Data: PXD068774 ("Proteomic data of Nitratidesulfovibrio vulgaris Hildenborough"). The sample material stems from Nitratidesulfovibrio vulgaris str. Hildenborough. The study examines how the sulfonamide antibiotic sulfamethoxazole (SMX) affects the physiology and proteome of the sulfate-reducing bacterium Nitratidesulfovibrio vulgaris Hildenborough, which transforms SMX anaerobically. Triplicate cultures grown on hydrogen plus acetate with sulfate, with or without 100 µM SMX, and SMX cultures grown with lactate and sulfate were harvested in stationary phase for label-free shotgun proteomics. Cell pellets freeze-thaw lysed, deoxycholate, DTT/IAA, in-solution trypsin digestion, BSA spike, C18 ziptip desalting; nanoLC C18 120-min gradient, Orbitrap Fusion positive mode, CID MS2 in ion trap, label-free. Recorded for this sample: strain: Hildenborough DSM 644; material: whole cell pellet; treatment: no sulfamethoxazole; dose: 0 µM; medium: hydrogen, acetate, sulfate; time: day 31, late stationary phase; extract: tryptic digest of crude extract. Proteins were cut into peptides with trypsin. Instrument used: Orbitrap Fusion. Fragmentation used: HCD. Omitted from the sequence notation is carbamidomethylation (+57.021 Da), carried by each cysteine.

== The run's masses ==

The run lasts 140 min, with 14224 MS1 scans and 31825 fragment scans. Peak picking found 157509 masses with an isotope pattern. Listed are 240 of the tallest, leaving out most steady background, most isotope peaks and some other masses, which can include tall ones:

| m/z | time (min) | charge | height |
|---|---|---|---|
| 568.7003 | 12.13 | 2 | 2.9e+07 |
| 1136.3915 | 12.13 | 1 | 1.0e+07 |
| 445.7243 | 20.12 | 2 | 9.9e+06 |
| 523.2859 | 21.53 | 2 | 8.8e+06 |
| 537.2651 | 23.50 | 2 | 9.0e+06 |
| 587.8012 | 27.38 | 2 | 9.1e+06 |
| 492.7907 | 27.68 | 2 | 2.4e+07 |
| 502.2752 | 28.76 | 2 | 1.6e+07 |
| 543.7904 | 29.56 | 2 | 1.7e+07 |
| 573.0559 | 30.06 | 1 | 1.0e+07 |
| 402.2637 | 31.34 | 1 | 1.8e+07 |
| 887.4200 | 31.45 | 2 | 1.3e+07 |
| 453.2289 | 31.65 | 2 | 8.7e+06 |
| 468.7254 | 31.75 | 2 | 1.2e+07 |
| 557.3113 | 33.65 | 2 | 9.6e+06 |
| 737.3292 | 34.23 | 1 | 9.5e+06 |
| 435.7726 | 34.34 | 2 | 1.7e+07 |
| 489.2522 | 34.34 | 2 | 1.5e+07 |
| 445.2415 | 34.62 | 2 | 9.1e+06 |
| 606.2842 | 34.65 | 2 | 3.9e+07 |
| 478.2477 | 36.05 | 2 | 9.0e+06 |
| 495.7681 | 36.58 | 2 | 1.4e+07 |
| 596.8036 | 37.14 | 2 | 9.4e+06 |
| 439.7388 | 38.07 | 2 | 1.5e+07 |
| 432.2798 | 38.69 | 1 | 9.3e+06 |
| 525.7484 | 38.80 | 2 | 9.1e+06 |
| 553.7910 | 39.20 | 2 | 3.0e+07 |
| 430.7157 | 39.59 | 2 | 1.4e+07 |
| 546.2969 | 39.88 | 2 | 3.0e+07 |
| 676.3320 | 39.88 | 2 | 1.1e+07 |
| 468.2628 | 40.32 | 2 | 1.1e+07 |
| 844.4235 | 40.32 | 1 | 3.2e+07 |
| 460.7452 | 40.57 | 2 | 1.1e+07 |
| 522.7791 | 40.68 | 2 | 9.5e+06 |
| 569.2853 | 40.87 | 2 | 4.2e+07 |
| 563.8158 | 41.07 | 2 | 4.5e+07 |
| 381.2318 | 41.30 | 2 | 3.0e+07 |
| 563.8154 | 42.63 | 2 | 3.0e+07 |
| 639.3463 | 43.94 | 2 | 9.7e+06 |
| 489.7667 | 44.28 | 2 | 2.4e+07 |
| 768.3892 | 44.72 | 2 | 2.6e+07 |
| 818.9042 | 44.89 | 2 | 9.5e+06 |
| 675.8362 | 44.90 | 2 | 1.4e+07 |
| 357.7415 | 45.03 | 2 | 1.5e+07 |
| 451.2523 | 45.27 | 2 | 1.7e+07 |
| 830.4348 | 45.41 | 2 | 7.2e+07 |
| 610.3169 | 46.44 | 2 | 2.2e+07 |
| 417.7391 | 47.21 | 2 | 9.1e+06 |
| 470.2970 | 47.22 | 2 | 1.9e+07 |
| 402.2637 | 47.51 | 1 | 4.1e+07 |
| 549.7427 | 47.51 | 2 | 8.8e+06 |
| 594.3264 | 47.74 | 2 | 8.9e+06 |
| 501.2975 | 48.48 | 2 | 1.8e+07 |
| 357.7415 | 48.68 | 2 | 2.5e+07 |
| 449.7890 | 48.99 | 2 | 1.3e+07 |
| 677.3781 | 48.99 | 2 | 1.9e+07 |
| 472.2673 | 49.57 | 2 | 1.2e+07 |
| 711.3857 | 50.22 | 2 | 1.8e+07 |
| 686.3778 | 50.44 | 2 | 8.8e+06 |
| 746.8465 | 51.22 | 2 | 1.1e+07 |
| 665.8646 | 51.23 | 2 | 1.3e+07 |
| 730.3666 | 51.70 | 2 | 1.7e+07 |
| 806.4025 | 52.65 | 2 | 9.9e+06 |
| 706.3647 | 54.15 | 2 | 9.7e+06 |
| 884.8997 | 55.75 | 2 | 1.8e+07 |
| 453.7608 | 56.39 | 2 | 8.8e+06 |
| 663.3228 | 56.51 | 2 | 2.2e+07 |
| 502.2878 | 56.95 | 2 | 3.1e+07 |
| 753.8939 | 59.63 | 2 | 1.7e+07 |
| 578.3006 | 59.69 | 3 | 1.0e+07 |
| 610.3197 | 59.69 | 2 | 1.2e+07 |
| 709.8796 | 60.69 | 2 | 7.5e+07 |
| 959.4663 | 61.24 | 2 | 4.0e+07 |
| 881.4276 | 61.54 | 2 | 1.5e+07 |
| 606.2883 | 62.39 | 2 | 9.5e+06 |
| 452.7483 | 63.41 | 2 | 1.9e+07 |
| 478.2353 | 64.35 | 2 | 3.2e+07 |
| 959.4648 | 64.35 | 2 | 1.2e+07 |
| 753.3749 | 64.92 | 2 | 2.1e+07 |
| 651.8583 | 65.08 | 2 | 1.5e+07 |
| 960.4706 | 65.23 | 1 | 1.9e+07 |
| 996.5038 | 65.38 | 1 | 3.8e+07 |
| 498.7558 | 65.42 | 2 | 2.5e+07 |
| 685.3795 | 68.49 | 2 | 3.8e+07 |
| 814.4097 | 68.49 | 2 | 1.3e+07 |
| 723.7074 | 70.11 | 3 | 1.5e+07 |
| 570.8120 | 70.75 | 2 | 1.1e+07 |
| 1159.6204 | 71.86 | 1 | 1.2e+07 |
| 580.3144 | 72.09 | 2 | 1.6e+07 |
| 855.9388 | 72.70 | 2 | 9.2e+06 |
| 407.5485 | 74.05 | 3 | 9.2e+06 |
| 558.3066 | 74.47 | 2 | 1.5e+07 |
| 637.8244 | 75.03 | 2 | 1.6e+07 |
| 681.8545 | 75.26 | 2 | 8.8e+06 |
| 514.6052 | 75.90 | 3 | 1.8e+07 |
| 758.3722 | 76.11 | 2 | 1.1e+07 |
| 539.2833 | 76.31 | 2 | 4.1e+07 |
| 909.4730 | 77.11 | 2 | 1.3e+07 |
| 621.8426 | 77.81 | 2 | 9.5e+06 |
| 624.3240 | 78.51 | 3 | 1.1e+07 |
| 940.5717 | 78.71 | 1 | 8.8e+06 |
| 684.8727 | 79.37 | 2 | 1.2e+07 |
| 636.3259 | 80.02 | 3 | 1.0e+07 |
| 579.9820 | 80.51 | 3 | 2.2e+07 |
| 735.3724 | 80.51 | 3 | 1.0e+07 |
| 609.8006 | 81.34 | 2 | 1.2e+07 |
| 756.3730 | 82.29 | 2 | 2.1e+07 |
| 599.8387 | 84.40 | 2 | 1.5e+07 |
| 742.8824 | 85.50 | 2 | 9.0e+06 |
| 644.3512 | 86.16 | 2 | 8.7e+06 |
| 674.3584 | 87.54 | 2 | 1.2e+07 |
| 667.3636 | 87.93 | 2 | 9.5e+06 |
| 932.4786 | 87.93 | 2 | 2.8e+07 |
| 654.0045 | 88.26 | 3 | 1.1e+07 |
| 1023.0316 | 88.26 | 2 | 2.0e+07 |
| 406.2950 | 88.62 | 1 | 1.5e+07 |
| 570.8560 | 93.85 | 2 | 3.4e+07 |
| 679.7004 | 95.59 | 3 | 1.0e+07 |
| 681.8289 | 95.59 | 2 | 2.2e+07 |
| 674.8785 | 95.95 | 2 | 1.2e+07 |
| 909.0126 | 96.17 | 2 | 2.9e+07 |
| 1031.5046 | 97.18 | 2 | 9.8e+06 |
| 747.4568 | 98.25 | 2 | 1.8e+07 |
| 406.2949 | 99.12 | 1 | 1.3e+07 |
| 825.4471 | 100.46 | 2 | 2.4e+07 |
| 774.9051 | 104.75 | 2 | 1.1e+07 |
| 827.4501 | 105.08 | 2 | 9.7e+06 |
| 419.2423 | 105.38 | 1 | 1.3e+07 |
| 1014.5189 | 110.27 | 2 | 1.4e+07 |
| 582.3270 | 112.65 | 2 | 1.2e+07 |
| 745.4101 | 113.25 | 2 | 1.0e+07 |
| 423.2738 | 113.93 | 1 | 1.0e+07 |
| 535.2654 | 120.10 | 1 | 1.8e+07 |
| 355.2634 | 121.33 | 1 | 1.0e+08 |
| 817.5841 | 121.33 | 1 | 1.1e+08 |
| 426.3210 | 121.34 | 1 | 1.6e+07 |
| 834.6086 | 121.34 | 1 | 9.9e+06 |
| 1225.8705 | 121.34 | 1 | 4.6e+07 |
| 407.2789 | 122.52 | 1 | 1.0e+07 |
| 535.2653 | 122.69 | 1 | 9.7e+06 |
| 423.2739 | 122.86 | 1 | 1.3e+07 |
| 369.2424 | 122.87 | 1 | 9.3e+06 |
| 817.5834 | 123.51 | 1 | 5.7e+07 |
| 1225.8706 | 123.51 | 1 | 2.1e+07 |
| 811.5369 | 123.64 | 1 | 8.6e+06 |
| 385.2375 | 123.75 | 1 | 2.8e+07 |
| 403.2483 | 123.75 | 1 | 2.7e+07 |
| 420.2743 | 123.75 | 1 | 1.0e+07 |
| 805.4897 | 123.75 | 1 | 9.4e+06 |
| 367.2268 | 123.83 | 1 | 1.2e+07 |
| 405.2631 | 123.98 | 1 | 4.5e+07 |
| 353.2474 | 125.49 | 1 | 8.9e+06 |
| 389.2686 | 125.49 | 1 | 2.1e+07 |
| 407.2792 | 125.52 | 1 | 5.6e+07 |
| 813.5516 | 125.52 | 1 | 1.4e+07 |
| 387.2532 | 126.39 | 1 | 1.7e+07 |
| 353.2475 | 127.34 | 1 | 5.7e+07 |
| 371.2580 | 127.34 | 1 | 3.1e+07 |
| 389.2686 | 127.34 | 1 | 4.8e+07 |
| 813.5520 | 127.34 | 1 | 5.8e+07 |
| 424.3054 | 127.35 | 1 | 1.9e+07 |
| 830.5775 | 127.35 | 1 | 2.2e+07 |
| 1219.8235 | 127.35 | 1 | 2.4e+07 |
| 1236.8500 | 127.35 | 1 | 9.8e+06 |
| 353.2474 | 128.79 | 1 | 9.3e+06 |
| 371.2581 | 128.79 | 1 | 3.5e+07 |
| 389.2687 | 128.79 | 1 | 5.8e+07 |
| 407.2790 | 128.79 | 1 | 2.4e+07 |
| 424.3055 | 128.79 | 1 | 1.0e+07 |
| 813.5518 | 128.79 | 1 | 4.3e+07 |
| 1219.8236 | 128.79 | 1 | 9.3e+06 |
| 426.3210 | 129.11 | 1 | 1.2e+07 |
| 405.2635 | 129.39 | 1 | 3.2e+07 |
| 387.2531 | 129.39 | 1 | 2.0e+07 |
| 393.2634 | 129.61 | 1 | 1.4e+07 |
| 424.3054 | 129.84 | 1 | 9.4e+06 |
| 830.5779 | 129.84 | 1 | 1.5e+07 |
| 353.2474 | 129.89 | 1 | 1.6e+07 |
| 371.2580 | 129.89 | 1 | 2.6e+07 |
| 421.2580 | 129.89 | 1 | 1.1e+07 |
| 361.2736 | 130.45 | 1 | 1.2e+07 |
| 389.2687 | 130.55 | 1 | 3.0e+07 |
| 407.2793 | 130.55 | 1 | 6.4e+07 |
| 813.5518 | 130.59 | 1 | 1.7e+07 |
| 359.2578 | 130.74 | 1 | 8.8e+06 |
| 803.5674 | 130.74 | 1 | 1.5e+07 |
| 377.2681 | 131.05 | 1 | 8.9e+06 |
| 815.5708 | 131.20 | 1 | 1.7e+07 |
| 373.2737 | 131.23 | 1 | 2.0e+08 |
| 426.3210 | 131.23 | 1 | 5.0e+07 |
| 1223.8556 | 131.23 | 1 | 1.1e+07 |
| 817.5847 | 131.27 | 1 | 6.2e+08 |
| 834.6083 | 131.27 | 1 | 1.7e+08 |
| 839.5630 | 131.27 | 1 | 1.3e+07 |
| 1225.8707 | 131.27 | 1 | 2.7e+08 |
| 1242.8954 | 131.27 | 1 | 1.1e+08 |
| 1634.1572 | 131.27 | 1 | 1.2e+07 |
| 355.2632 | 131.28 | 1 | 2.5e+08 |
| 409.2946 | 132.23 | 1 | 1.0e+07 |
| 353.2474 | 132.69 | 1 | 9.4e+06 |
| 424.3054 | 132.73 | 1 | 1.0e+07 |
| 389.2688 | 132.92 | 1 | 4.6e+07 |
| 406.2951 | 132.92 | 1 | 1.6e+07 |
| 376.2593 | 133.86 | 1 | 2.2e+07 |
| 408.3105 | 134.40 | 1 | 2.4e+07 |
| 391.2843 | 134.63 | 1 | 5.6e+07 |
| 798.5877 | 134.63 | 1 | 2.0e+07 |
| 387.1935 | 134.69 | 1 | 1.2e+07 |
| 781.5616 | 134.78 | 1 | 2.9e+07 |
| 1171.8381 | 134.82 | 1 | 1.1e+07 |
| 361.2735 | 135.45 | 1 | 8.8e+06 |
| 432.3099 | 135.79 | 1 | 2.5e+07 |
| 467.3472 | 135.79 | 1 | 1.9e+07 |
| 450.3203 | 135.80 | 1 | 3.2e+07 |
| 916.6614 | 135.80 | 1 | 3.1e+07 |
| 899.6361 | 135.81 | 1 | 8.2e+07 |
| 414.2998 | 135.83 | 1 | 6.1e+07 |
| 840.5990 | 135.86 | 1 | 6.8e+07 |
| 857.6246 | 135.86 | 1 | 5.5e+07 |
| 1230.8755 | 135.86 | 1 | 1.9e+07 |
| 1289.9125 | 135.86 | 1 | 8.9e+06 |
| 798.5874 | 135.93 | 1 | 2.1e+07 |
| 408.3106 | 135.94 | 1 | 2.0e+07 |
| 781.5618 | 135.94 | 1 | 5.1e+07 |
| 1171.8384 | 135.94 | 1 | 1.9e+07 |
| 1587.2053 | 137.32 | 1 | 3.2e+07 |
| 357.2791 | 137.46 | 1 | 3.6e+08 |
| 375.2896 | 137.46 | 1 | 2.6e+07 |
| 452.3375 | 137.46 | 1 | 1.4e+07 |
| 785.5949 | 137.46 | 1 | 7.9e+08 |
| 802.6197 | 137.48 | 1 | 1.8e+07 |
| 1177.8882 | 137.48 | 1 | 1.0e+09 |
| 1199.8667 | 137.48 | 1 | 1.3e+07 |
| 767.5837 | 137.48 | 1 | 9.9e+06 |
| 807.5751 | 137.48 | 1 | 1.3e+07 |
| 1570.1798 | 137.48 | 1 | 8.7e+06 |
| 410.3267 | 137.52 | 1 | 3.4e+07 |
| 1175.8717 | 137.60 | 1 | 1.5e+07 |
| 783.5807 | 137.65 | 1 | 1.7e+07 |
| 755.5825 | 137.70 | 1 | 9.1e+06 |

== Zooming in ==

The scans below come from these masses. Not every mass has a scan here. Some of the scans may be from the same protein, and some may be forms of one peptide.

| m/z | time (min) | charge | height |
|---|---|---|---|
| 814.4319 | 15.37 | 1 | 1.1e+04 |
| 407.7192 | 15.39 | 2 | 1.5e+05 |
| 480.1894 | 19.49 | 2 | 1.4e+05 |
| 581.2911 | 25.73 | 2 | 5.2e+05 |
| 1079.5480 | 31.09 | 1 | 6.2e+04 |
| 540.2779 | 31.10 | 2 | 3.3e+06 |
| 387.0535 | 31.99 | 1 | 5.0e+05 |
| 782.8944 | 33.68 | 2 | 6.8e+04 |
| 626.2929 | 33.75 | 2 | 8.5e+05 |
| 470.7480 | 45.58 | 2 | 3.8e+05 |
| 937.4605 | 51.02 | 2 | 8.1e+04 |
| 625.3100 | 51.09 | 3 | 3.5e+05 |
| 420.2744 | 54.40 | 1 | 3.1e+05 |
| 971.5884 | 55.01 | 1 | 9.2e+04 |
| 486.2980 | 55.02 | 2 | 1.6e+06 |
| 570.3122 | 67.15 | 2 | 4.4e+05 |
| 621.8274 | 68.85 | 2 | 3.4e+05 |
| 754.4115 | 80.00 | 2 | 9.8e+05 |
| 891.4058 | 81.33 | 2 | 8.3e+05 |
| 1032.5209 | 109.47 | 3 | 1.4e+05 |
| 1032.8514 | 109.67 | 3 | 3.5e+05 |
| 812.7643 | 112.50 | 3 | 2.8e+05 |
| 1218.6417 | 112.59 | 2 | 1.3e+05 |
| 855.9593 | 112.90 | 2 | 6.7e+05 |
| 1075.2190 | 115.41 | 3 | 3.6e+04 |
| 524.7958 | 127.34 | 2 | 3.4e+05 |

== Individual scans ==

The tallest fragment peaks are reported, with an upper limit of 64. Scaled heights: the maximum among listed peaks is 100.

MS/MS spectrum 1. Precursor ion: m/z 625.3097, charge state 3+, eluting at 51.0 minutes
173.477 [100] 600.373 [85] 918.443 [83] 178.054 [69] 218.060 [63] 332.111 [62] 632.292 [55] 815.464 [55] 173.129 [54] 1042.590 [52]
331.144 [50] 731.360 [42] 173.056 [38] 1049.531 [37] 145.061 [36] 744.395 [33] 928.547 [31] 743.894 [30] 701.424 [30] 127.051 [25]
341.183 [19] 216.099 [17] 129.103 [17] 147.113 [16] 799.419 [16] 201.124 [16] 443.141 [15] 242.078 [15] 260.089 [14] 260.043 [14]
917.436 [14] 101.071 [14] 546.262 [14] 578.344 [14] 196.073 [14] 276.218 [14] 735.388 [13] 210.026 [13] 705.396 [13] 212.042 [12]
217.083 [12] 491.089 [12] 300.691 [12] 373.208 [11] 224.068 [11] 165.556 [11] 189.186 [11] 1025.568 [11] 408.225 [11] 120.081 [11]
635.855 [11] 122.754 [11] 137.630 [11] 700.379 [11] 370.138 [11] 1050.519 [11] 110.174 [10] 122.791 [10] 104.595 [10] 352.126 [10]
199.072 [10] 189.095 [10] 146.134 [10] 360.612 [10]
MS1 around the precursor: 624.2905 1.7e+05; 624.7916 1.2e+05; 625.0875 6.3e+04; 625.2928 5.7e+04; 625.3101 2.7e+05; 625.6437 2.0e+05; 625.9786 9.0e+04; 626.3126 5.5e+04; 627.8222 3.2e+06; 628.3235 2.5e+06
Potential peptides:
1. DGSQSEDINLNTPDKLK: 99%
Identified fragments: 101.071 (imm. Q), 129.103 (y1-H2O), 145.061 (a2), 147.113 (y1), 173.056 (b2), 242.078 (b3-H2O), 260.089 (b3), 300.691 (y5++), 332.111 (internal SED), 341.183 (internal PDK), 370.138 (b4-H2O), 578.344 (y10++), 600.373 (y5), 635.855 (y11++), 700.379 (y12++), 701.424 (y6), 735.388 (y13-NH3++), 743.894 (y13++), 744.395 (y13++ 13C), 799.419 (y14-NH3++), 815.464 (y7), 928.547 (y8), 1025.568 (y9-NH3), 1042.590 (y9)

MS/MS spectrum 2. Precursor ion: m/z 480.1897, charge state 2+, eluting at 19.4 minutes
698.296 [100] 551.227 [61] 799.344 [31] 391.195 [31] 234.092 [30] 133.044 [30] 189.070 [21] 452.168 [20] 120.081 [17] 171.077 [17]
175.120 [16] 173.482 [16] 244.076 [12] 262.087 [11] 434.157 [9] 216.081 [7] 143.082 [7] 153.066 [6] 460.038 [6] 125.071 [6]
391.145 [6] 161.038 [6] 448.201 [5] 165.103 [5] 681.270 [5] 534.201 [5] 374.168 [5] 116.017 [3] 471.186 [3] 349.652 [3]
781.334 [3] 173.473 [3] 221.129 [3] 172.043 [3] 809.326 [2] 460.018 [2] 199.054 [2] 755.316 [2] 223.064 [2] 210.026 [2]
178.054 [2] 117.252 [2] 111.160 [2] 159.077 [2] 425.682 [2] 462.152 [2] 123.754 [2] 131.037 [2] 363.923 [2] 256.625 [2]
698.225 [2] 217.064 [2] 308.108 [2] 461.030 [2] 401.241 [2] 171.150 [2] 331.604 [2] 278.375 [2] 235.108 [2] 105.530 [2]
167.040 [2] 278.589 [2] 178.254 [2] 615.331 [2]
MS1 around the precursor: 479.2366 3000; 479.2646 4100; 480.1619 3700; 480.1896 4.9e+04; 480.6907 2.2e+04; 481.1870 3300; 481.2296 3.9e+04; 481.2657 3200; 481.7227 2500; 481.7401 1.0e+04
Potential peptides:
1. CTFCSER: 99%
Identified fragments: 120.081 (imm. F), 133.044 (a1), 175.120 (y1), 234.092 (a2), 244.076 (b2-H2O), 262.087 (b2), 308.108 (internal FC), 349.652 (y5++), 374.168 (y3-NH3), 391.145 (b3-H2O), 391.195 (y3), 471.186 (parent-H2O++), 534.201 (y4-NH3), 551.227 (y4), 681.270 (y5-NH3), 698.296 (y5), 781.334 (y6-H2O), 799.344 (y6)

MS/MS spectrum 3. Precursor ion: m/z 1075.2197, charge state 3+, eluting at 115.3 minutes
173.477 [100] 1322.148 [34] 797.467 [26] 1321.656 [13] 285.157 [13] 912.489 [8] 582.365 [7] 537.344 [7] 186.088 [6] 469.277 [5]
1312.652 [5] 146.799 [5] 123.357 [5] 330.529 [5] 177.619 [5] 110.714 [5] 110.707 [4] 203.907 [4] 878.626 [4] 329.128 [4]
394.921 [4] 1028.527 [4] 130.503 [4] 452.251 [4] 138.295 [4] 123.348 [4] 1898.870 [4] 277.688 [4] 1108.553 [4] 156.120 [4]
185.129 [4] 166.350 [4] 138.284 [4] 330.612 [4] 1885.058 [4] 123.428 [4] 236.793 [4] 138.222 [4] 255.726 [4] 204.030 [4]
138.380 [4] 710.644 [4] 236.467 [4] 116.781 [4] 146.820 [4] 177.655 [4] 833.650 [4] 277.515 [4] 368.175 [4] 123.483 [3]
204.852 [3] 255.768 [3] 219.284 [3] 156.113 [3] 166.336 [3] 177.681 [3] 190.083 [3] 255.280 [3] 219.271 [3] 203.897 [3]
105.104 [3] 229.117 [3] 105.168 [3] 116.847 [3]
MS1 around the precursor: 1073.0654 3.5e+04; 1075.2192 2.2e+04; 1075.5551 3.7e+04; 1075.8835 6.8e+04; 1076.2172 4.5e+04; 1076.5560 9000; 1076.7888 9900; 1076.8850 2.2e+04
Potential peptides:
1. LAVGQLPACVEASNGAILFGDLDDPNSPVRK: 60%
2. another sequence or form: 40%
Identified fragments: 185.129 (b2), 452.251 (b5-NH3), 469.277 (b5), 582.365 (b6), 797.467 (y7), 912.489 (y8), 1312.652 (y12), 1321.656 (y25++), 1322.148 (y25++ 13C)

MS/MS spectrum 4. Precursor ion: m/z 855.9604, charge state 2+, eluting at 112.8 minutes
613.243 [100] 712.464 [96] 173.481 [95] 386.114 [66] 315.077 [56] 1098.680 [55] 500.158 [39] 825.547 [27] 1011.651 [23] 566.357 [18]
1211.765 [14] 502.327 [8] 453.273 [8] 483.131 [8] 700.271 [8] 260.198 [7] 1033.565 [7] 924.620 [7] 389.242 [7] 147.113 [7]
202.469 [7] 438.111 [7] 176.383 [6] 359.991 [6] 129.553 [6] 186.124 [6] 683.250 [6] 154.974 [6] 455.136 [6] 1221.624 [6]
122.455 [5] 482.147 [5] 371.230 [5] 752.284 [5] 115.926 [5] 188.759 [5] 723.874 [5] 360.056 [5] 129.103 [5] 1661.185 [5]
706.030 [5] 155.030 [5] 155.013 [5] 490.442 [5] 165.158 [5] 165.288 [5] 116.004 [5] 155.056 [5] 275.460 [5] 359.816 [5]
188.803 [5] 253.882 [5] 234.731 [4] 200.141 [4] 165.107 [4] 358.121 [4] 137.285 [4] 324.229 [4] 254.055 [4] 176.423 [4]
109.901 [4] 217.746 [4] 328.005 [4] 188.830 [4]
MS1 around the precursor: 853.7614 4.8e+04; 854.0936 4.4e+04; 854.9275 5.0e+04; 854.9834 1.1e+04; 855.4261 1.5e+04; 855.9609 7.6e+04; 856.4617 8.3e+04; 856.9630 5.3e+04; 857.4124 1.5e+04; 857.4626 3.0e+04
Potential peptides:
1. CGN[Ammonia-loss]ANLSSVIPILELK: 70%
2. another sequence or form: 30%
Identified fragments: 129.103 (y1-H2O), 147.113 (y1), 260.198 (y2), 315.077 (b3), 324.229 (internal IPI), 358.121 (a4), 371.230 (y3-H2O), 386.114 (b4), 389.242 (y3), 453.273 (internal PILE), 482.147 (b5-H2O), 483.131 (b5-NH3), 500.158 (b5), 502.327 (y4), 566.357 (internal PILEL), 613.243 (b6), 683.250 (b7-NH3), 700.271 (b7), 712.464 (y6), 825.547 (y7), 924.620 (y8), 1011.651 (y9), 1098.680 (y10), 1211.765 (y11)

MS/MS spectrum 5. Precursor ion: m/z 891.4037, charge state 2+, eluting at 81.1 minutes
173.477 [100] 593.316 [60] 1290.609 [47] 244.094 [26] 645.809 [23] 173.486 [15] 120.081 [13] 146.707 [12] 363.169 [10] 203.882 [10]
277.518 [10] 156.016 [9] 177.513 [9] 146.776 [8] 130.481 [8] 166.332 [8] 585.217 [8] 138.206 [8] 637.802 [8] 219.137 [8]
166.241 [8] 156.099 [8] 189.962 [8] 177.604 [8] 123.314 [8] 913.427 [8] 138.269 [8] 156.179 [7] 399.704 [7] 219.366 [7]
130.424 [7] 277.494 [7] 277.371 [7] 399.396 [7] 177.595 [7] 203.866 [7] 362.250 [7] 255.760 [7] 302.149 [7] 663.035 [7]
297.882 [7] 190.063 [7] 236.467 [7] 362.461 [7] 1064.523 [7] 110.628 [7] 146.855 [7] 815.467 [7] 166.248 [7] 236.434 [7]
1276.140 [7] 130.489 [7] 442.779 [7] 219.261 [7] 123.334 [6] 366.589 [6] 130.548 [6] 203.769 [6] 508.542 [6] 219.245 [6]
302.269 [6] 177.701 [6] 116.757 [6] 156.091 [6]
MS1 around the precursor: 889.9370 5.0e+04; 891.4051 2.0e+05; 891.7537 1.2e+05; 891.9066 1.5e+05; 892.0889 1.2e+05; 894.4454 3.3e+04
Potential peptides: no reliable match

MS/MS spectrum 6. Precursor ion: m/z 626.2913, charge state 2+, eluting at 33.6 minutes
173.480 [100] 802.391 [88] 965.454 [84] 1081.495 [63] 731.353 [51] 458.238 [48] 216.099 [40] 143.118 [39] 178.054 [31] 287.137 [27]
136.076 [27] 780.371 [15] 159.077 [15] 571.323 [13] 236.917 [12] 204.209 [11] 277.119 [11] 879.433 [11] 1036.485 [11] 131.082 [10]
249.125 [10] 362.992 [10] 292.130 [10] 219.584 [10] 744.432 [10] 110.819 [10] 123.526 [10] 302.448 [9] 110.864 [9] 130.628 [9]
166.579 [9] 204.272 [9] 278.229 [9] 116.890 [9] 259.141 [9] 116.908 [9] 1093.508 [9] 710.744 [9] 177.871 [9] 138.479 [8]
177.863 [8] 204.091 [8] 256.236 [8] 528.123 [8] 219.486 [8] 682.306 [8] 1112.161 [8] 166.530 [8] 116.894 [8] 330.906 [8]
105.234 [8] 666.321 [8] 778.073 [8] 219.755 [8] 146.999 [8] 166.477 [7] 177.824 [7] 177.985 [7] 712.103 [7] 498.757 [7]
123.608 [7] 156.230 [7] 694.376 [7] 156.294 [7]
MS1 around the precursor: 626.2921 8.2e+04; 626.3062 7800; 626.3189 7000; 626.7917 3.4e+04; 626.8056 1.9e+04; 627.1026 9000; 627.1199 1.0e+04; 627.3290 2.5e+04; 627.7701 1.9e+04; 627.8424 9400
Potential peptides:
1. SAGAYACLPEGR: 99%
Identified fragments: 131.082 (a2), 136.076 (imm. Y), 159.077 (b2), 216.099 (b3), 259.141 (a4), 287.137 (b4), 292.130 (internal GAY), 458.238 (y4), 571.323 (y5), 731.353 (y6), 802.391 (y7), 965.454 (y8), 1036.485 (y9), 1093.508 (y10)

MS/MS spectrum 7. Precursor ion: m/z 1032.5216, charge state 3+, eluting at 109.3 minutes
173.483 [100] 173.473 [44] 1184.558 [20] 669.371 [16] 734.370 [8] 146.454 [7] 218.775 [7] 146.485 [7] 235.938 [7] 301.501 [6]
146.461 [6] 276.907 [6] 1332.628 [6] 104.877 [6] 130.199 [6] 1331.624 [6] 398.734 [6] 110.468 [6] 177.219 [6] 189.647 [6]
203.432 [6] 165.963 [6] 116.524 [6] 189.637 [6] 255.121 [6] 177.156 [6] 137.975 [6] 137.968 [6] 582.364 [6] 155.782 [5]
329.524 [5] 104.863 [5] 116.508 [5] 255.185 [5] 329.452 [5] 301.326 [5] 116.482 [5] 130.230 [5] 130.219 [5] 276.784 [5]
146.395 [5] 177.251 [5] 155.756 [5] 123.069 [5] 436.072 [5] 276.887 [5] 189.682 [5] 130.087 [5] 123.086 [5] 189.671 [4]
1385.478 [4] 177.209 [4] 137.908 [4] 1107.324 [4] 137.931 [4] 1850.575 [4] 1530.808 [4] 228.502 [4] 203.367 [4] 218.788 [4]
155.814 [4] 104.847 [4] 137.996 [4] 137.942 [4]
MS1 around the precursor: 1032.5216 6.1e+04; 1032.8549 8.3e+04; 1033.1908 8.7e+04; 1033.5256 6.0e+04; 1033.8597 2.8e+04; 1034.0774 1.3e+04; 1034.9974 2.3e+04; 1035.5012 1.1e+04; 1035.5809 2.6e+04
Potential peptides:
1. LAVGQLPACVEASNGAILFGDLDDPNSPVR: 60%
2. another sequence or form: 40%
Identified fragments: 582.364 (b6), 669.371 (y6), 1184.558 (y11), 1331.624 (y12), 1332.628 (y12 13C)

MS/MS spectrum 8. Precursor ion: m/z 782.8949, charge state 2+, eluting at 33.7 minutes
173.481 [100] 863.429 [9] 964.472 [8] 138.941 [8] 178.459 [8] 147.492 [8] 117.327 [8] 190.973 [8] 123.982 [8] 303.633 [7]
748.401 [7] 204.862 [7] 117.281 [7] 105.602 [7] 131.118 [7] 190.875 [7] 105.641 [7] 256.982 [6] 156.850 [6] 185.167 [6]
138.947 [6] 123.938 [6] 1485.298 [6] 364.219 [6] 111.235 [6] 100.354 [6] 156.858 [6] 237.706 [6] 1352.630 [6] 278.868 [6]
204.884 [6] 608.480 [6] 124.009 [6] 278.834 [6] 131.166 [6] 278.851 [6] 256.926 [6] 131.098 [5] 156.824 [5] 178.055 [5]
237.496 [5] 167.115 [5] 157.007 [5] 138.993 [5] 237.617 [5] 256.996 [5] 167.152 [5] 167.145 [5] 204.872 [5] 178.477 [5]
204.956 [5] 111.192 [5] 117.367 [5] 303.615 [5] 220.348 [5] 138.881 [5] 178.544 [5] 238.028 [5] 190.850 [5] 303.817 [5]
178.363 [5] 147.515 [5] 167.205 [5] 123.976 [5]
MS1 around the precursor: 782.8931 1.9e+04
Potential peptides:
1. VLTGTETDGGTASTVR: 90%
Identified fragments: 185.167 (a2), 748.401 (y8), 863.429 (y9), 964.472 (y10), 1352.630 (y14)

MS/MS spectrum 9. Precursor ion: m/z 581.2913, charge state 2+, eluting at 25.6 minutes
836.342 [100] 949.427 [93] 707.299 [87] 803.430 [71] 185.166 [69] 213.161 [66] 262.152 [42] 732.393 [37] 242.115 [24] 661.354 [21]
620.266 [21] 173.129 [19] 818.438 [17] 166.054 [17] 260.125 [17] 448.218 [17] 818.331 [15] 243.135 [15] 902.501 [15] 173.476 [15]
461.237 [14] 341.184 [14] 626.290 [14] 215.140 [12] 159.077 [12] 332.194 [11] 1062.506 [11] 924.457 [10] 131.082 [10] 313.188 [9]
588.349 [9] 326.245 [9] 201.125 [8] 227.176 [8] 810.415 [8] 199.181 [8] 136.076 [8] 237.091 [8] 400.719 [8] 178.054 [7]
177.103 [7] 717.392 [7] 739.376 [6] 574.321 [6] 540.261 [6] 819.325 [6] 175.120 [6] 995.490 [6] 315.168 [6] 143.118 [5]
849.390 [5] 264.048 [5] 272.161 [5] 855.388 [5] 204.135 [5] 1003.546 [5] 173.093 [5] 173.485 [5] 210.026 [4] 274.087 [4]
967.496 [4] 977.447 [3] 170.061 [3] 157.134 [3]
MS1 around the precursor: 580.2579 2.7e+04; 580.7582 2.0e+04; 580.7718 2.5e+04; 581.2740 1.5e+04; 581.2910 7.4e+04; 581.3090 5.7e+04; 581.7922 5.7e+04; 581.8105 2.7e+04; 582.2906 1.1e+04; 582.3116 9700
Potential peptides:
1. VLIESGDADSR: 99%
Identified fragments: 175.120 (y1), 185.166 (a2), 199.181 (internal LI-CO), 213.161 (b2), 215.140 (internal IE-CO), 227.176 (internal LI), 243.135 (internal IE), 262.152 (y2), 326.245 (b3), 448.218 (y4), 620.266 (y6), 707.299 (y7), 818.331 (y8-H2O), 836.342 (y8), 949.427 (y9), 1062.506 (y10)
Likely interfering peptide: SATVAASIEQGK (2+), giving 159.077 (b2), 204.135 (y2), 260.125 (b3), 332.194 (y3), 461.237 (y4), 574.321 (y5), 661.354 (y6), 732.393 (y7), 803.430 (y8), 902.501 (y9), 1003.546 (y10)

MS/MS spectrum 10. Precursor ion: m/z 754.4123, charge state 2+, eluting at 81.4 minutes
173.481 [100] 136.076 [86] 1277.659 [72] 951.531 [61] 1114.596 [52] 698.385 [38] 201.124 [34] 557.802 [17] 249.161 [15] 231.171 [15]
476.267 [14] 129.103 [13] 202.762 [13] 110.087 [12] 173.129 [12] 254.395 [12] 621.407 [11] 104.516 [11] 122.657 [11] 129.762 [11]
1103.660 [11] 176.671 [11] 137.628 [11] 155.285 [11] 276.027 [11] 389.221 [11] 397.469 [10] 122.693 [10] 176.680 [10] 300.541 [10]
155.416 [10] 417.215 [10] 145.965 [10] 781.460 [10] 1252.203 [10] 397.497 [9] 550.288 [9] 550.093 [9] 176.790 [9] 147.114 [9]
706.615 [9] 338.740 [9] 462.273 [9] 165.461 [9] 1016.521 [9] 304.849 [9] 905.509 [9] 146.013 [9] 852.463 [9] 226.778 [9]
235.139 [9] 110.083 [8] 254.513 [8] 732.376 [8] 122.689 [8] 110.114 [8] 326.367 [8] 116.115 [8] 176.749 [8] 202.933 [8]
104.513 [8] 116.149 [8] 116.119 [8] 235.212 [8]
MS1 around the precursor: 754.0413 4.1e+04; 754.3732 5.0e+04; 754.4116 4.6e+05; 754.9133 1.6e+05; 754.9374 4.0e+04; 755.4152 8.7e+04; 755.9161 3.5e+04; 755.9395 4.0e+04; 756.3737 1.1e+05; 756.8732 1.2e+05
Potential peptides:
1. KPSVGTQPGVYYIV: 90%
Identified fragments: 136.076 (imm. Y), 231.171 (y2), 389.221 (b8-H2O++), 417.215 (internal PGVY), 476.267 (b10++), 557.802 (b11++), 698.385 (b7), 852.463 (b9), 951.531 (b10), 1114.596 (b11), 1277.659 (b12)

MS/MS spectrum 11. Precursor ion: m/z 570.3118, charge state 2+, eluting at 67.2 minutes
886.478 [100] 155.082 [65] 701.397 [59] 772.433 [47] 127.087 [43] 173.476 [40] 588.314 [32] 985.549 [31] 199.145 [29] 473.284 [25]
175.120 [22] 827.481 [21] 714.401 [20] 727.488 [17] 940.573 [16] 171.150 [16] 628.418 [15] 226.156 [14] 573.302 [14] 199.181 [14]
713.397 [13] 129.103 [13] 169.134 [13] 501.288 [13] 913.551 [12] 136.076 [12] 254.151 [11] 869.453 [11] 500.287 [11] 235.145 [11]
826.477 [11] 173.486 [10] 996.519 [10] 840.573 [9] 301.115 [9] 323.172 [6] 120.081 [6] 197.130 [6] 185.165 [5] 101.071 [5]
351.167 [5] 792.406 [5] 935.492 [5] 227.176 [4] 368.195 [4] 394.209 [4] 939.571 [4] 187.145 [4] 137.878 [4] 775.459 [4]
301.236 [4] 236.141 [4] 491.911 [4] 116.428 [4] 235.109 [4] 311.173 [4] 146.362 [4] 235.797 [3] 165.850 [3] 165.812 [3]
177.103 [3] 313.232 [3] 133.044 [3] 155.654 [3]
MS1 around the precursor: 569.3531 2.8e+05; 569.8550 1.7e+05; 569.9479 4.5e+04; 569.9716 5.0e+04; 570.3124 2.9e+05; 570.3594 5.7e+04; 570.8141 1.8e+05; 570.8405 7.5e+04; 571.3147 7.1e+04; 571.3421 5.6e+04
Potential peptides:
1. GPVNALDNALR: 99%
Identified fragments: 127.087 (a2), 155.082 (b2), 169.134 (internal PV-CO), 175.120 (y1), 197.130 (internal PV), 226.156 (a3), 236.141 (b3-H2O), 254.151 (b3), 301.115 (internal DNA), 311.173 (internal PVN), 351.167 (b4-NH3), 368.195 (b4), 473.284 (y4), 588.314 (y5), 701.397 (y6), 772.433 (y7), 869.453 (y8-NH3), 886.478 (y8), 985.549 (y9)
Likely interfering peptide: VVLLNVPIDR (2+), giving 199.145 (b2), 500.287 (y4), 713.397 (y6), 826.477 (y7), 939.571 (y8)

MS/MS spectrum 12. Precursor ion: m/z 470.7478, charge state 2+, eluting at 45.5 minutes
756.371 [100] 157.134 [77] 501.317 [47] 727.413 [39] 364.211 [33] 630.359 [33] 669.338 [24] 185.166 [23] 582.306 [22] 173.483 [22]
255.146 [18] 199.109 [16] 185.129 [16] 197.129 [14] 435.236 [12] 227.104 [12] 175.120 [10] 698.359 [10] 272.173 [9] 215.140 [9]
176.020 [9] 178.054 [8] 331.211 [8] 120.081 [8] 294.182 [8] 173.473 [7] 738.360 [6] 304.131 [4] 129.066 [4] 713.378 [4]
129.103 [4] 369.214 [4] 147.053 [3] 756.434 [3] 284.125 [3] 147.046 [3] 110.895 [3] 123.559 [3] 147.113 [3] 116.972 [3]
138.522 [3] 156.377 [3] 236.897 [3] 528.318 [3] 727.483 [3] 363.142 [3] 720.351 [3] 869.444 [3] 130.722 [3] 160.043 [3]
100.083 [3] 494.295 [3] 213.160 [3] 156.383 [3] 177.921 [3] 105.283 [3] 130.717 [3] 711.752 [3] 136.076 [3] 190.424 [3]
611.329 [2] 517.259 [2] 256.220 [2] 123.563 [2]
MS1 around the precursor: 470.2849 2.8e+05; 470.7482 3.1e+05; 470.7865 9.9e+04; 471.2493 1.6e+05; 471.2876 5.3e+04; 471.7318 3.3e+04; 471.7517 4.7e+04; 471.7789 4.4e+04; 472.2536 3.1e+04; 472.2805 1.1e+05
Potential peptides:
1. ALSSFYPR: 99%
Identified fragments: 120.081 (imm. F), 136.076 (imm. Y), 157.134 (a2), 175.120 (y1), 185.129 (b2), 255.146 (y2-NH3), 272.173 (y2), 435.236 (y3), 582.306 (y4), 669.338 (y5), 738.360 (y6-H2O), 756.371 (y6)
Likely interfering peptide: LVPEGIVGR (2+), giving 213.160 (b2), 331.211 (y3), 501.317 (y5), 630.359 (y6), 727.413 (y7)

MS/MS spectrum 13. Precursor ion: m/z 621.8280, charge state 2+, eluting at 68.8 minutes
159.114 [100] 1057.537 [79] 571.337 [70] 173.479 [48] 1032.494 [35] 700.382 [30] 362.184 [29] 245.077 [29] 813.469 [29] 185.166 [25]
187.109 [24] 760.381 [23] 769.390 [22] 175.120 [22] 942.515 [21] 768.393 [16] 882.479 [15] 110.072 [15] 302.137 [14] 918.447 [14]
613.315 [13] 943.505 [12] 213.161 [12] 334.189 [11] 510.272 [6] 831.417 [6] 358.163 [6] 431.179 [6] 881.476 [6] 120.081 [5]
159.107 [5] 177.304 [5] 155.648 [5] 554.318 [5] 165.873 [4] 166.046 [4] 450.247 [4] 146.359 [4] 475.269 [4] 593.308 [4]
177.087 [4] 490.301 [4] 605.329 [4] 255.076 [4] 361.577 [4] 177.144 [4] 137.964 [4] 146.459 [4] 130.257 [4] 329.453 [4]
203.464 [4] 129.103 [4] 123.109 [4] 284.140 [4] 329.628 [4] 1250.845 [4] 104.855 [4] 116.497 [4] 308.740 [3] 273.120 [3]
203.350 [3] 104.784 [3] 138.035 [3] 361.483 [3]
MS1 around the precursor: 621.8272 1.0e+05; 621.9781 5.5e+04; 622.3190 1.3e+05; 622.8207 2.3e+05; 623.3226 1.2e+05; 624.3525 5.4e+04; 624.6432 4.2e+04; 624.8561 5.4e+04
Potential peptides:
1. [Gln->pyro-Glu]-QIHLYDTTLR: 90%
Identified fragments: 110.072 (imm. H), 175.120 (y1), 334.189 (a3), 362.184 (b3), 475.269 (b4), 490.301 (y4), 605.329 (y5), 613.315 (parent-NH3++), 768.393 (y6), 881.476 (y7)
Likely interfering peptide: SVDELEPWIR (2+), giving 187.109 (b2), 302.137 (b3), 431.179 (b4), 571.337 (y4), 700.382 (y5), 813.469 (y6), 942.515 (y7), 1057.537 (y8)

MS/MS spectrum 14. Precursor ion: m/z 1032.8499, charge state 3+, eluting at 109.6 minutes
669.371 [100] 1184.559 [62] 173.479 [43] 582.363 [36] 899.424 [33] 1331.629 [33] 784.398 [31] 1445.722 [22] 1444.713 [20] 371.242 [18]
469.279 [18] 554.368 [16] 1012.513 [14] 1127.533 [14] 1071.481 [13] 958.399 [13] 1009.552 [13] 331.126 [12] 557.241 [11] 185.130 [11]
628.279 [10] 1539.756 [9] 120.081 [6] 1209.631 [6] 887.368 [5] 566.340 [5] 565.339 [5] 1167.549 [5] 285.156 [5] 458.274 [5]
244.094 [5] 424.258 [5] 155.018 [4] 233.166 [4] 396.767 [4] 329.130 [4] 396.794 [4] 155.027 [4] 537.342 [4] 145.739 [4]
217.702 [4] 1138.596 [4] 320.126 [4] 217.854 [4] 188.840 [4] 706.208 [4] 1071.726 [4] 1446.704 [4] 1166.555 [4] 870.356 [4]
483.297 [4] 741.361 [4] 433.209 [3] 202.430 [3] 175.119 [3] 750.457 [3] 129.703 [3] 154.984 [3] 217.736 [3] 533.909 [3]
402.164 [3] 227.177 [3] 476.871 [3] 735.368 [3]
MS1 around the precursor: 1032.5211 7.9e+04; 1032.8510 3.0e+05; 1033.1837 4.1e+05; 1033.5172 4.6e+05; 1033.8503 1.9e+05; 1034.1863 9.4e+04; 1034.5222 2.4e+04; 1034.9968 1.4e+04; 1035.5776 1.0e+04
Potential peptides:
1. LAVGQLPACVEASN[Deamidated]GAILFGDLDDPNSPVR: 90%
Identified fragments: 120.081 (imm. F), 175.119 (y1), 185.130 (b2), 227.177 (internal IL), 244.094 (internal N[Deamidated]GA), 285.156 (internal VGQ), 320.126 (internal FGD), 329.130 (internal PAC), 331.126 (internal ASN[Deamidated]G), 371.242 (y3), 433.209 (internal LFGD), 458.274 (y4), 469.279 (b5), 554.368 (a6), 557.241 (internal PACVE), 565.339 (b6-NH3), 582.363 (b6), 628.279 (internal PACVEA), 669.371 (y6), 750.457 (b8), 784.398 (y7), 899.424 (y8), 1009.552 (b10), 1012.513 (y9), 1127.533 (y10), 1138.596 (b11), 1166.555 (y11-H2O), 1167.549 (y11-H2O 13C), 1184.559 (y11), 1209.631 (b12), 1331.629 (y12), 1444.713 (y13), 1445.722 (y13 13C), 1539.756 (b16)

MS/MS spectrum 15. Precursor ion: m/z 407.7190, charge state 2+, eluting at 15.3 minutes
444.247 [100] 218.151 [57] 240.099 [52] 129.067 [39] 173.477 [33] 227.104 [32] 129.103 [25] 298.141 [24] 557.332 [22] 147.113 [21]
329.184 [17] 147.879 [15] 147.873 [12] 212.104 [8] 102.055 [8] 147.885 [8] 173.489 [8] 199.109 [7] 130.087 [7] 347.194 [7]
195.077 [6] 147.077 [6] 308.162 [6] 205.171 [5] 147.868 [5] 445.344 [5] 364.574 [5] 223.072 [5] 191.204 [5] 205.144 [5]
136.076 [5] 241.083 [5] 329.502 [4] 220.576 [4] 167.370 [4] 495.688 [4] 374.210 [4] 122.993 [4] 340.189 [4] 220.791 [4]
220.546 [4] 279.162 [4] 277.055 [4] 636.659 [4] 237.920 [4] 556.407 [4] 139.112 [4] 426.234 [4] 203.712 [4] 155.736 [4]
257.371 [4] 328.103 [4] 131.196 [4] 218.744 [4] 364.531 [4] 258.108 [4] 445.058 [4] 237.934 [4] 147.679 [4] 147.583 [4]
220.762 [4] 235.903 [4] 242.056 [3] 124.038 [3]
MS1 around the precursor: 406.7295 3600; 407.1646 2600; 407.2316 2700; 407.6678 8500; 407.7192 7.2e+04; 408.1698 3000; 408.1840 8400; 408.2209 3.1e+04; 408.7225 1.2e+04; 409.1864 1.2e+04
Potential peptides:
1. EQLPEAK: 99%
Identified fragments: 102.055 (a1), 129.103 (y1-H2O), 130.087 (y1-NH3), 147.113 (y1), 199.109 (internal PE-CO), 218.151 (y2), 227.104 (internal PE), 240.099 (b2-H2O), 241.083 (b2-NH3), 258.108 (b2), 298.141 (internal PEA), 329.184 (y3-H2O), 340.189 (internal LPE), 347.194 (y3), 426.234 (y4-H2O), 444.247 (y4), 557.332 (y5)

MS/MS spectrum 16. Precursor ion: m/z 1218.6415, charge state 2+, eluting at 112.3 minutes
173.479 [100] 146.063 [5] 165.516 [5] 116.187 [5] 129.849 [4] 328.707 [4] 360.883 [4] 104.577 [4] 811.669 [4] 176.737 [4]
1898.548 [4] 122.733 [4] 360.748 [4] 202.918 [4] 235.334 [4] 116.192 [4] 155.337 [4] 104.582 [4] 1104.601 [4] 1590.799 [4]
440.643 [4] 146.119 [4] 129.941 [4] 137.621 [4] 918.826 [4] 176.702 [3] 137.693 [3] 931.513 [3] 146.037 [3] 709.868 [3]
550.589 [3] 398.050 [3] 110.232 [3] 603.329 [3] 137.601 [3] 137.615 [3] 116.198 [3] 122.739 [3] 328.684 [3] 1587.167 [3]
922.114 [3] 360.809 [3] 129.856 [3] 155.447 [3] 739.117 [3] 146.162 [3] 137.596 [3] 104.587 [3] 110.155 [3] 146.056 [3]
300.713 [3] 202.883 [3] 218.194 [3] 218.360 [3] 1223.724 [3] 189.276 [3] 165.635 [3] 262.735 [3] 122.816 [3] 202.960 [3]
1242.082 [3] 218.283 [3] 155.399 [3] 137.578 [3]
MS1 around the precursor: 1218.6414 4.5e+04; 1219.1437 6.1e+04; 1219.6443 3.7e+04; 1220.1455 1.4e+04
Potential peptides:
1. LQQLTAVSSYVSEVTNLPPFSR: 60%
2. another sequence or form: 40%
Identified fragments: 603.329 (y5), 931.513 (y8)

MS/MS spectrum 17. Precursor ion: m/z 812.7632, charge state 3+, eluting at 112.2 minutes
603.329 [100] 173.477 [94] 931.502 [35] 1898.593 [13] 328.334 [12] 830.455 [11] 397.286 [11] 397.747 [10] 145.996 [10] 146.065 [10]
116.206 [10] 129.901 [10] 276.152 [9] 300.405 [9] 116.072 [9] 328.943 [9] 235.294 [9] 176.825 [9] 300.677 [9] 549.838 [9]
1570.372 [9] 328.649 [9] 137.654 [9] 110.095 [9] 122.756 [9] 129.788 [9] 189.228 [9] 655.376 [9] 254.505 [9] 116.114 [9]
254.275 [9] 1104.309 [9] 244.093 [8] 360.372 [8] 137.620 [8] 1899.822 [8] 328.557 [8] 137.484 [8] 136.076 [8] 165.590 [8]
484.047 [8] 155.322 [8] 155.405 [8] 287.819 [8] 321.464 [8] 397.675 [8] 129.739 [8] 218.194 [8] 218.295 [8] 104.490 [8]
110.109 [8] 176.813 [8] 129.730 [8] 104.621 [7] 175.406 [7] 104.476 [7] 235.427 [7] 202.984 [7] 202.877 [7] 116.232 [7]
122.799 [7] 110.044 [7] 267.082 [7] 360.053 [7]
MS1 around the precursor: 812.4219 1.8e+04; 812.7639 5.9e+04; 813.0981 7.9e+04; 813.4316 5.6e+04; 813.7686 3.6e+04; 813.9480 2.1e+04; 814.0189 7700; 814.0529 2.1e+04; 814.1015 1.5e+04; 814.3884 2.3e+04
Potential peptides:
1. LQQLTAVSSYVSEVTNLPPFSR: 60%
2. another sequence or form: 40%
Identified fragments: 136.076 (imm. Y), 603.329 (y5), 655.376 (b6), 830.455 (y7), 931.502 (y8)

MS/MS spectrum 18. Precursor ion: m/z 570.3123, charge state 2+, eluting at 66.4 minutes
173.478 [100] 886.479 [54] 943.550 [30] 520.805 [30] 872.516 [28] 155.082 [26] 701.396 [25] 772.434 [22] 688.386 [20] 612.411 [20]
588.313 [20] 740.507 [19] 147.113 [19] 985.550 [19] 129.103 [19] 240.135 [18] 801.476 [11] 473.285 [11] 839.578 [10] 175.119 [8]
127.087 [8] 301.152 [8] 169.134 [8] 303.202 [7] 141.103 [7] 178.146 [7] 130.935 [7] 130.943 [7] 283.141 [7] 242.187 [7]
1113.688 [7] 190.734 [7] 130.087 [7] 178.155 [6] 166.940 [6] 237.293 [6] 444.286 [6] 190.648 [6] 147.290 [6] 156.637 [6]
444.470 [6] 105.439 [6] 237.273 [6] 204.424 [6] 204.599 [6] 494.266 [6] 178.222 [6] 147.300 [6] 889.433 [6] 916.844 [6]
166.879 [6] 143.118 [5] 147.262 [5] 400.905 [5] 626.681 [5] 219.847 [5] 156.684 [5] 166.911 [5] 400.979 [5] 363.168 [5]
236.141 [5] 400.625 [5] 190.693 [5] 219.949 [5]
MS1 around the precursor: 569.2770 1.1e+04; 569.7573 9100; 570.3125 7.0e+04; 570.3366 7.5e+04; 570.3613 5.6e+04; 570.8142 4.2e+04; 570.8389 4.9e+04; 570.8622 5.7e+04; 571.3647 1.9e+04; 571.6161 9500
Same precursor as scan 11. Recurring here: scan 11's b2, y1, y4, y5, y6, y7, y8 and y9.
Potential peptides:
1. GPVNALDNALR: 99%
Identified fragments: 127.087 (a2), 155.082 (b2), 175.119 (y1), 236.141 (b3-H2O), 473.285 (y4), 588.313 (y5), 701.396 (y6), 772.434 (y7), 886.479 (y8), 985.550 (y9)
Likely interfering peptide: GGSVVKPLVGVK (2+), giving 147.113 (y1), 301.152 (b4), 303.202 (y3), 612.411 (y6), 740.507 (y7), 839.578 (y8)

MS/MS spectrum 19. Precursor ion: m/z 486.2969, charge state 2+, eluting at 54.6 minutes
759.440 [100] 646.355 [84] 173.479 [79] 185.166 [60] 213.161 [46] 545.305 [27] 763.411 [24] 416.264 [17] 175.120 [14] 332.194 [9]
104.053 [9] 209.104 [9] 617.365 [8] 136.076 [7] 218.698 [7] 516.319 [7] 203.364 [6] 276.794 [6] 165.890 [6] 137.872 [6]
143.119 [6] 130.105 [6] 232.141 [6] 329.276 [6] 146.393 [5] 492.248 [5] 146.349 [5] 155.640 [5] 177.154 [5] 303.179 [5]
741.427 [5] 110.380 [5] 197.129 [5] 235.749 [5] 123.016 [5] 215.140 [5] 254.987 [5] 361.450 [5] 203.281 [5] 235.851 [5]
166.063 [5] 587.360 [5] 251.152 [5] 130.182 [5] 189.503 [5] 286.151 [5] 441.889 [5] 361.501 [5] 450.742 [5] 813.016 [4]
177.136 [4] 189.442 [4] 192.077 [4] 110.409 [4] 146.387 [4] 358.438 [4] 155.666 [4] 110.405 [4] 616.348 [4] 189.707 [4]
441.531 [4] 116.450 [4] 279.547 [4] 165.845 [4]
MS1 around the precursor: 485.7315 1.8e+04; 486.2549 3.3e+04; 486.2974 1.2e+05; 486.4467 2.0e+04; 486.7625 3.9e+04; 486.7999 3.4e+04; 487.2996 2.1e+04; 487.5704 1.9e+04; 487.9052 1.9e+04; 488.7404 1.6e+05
Potential peptides:
1. VLITELAGR: 99%
Identified fragments: 175.120 (y1), 185.166 (a2), 197.129 (internal IT-H2O), 213.161 (b2), 215.140 (internal IT), 232.141 (y2), 286.151 (y3-NH3), 303.179 (y3), 416.264 (y4), 545.305 (y5), 646.355 (y6), 741.427 (y7-H2O), 759.440 (y7)

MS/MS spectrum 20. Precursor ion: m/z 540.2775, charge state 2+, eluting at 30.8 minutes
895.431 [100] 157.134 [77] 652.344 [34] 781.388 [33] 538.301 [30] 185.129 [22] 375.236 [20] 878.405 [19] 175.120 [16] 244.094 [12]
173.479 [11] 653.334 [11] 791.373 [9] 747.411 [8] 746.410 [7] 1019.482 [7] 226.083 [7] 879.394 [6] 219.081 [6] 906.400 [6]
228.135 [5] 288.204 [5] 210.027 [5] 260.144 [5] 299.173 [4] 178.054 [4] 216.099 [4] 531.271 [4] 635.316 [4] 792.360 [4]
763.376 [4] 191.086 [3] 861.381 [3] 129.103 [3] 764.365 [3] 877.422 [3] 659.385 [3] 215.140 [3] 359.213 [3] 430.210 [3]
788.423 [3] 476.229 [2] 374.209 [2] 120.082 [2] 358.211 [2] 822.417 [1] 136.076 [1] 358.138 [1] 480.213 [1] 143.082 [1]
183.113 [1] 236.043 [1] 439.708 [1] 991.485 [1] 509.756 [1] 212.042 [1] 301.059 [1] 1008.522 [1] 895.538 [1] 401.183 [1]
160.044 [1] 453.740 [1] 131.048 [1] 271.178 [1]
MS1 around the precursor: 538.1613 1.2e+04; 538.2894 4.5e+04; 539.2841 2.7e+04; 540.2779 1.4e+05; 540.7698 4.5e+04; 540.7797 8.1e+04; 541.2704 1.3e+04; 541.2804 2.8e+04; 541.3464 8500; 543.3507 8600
Potential peptides:
1. ALNENYSIR: 99%
Identified fragments: 136.076 (imm. Y), 157.134 (a2), 175.120 (y1), 185.129 (b2), 216.099 (internal NE-CO), 226.083 (internal NE-H2O), 228.135 (internal LN), 244.094 (internal NE), 271.178 (a3), 288.204 (y2), 299.173 (b3), 358.138 (internal NEN), 358.211 (y3-NH3), 375.236 (y3), 439.708 (y7-NH3++), 531.271 (parent-H2O++), 538.301 (y4), 635.316 (y5-NH3), 652.344 (y5), 763.376 (y6-H2O), 764.365 (y6-NH3), 781.388 (y6), 792.360 (b7), 877.422 (y7-H2O), 878.405 (y7-NH3), 895.431 (y7), 991.485 (y8-NH3), 1008.522 (y8)

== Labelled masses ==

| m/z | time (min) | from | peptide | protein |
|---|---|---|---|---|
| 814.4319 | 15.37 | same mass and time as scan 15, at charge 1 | EQLPEAK | Citramalate synthase (Q72AS7) |
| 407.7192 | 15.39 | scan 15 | EQLPEAK | Citramalate synthase (Q72AS7) |
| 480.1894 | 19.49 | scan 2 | CTFCSER | Reductase, iron-sulfur binding subunit, putative (Q72CJ6) |
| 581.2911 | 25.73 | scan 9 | VLIESGDADSR | Citramalate synthase (Q72AS7) |
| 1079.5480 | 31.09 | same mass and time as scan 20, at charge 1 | ALNENYSIR | Reductase, iron-sulfur binding subunit, putative (Q72CJ6) |
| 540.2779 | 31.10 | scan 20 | ALNENYSIR | Reductase, iron-sulfur binding subunit, putative (Q72CJ6) |
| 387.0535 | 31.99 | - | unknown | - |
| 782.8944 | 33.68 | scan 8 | VLTGTETDGGTASTVR | Citramalate synthase (Q72AS7) |
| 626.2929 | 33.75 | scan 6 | SAGAYACLPEGR | Citramalate synthase (Q72AS7) |
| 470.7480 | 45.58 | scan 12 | ALSSFYPR | Citramalate synthase (Q72AS7) |
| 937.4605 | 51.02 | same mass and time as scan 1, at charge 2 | DGSQSEDINLNTPDKLK | Citramalate synthase (Q72AS7) |
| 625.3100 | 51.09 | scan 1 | DGSQSEDINLNTPDKLK | Citramalate synthase (Q72AS7) |
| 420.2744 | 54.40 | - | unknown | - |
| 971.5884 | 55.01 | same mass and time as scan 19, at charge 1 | VLITELAGR | Citramalate synthase (Q72AS7) |
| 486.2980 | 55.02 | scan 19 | VLITELAGR | Citramalate synthase (Q72AS7) |
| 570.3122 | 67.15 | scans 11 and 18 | GPVNALDNALR | Citramalate synthase (Q72AS7) |
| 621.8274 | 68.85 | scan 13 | [Gln->pyro-Glu]-QIHLYDTTLR | Citramalate synthase (Q72AS7) |
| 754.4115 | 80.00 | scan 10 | KPSVGTQPGVYYIV | Reductase, iron-sulfur binding subunit, putative (Q72CJ6) |
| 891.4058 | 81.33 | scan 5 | unknown | - |
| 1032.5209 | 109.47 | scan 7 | LAVGQLPACVEASNGAILFGDLDDPNSPVR (uncertain) | Reductase, iron-sulfur binding subunit, putative (Q72CJ6), if the peptide is right |
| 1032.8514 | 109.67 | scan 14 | LAVGQLPACVEASN[Deamidated]GAILFGDLDDPNSPVR | Reductase, iron-sulfur binding subunit, putative (Q72CJ6) |
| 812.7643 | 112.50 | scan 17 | LQQLTAVSSYVSEVTNLPPFSR (uncertain) | Citramalate synthase (Q72AS7), if the peptide is right |
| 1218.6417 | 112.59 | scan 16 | LQQLTAVSSYVSEVTNLPPFSR (uncertain) | Citramalate synthase (Q72AS7), if the peptide is right |
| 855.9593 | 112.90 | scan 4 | CGN[Ammonia-loss]ANLSSVIPILELK (uncertain) | Citramalate synthase (Q72AS7), if the peptide is right |
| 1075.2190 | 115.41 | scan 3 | LAVGQLPACVEASNGAILFGDLDDPNSPVRK (uncertain) | Reductase, iron-sulfur binding subunit, putative (Q72CJ6), if the peptide is right |
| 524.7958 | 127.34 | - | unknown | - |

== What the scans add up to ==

- Scans 1, 6, 8, 9, 11, 12, 13, 15, 18 and 19: 9 peptides of Citramalate synthase (DVU_1914, Q72AS7). These scans cover residues 4-30, 197-203, 257-268, 331-339, 442-452, 454-461 and 474-500 of its 538 residues. Scans 4, 16 and 17 may belong here too.
- Scans 2, 10, 14 and 20: 4 peptides of Reductase, iron-sulfur binding subunit, putative (DVU_1287, Q72CJ6). These scans cover residues 200-236, 238-246 and 248-261 of its 261 residues. Scans 3 and 7 may belong here too.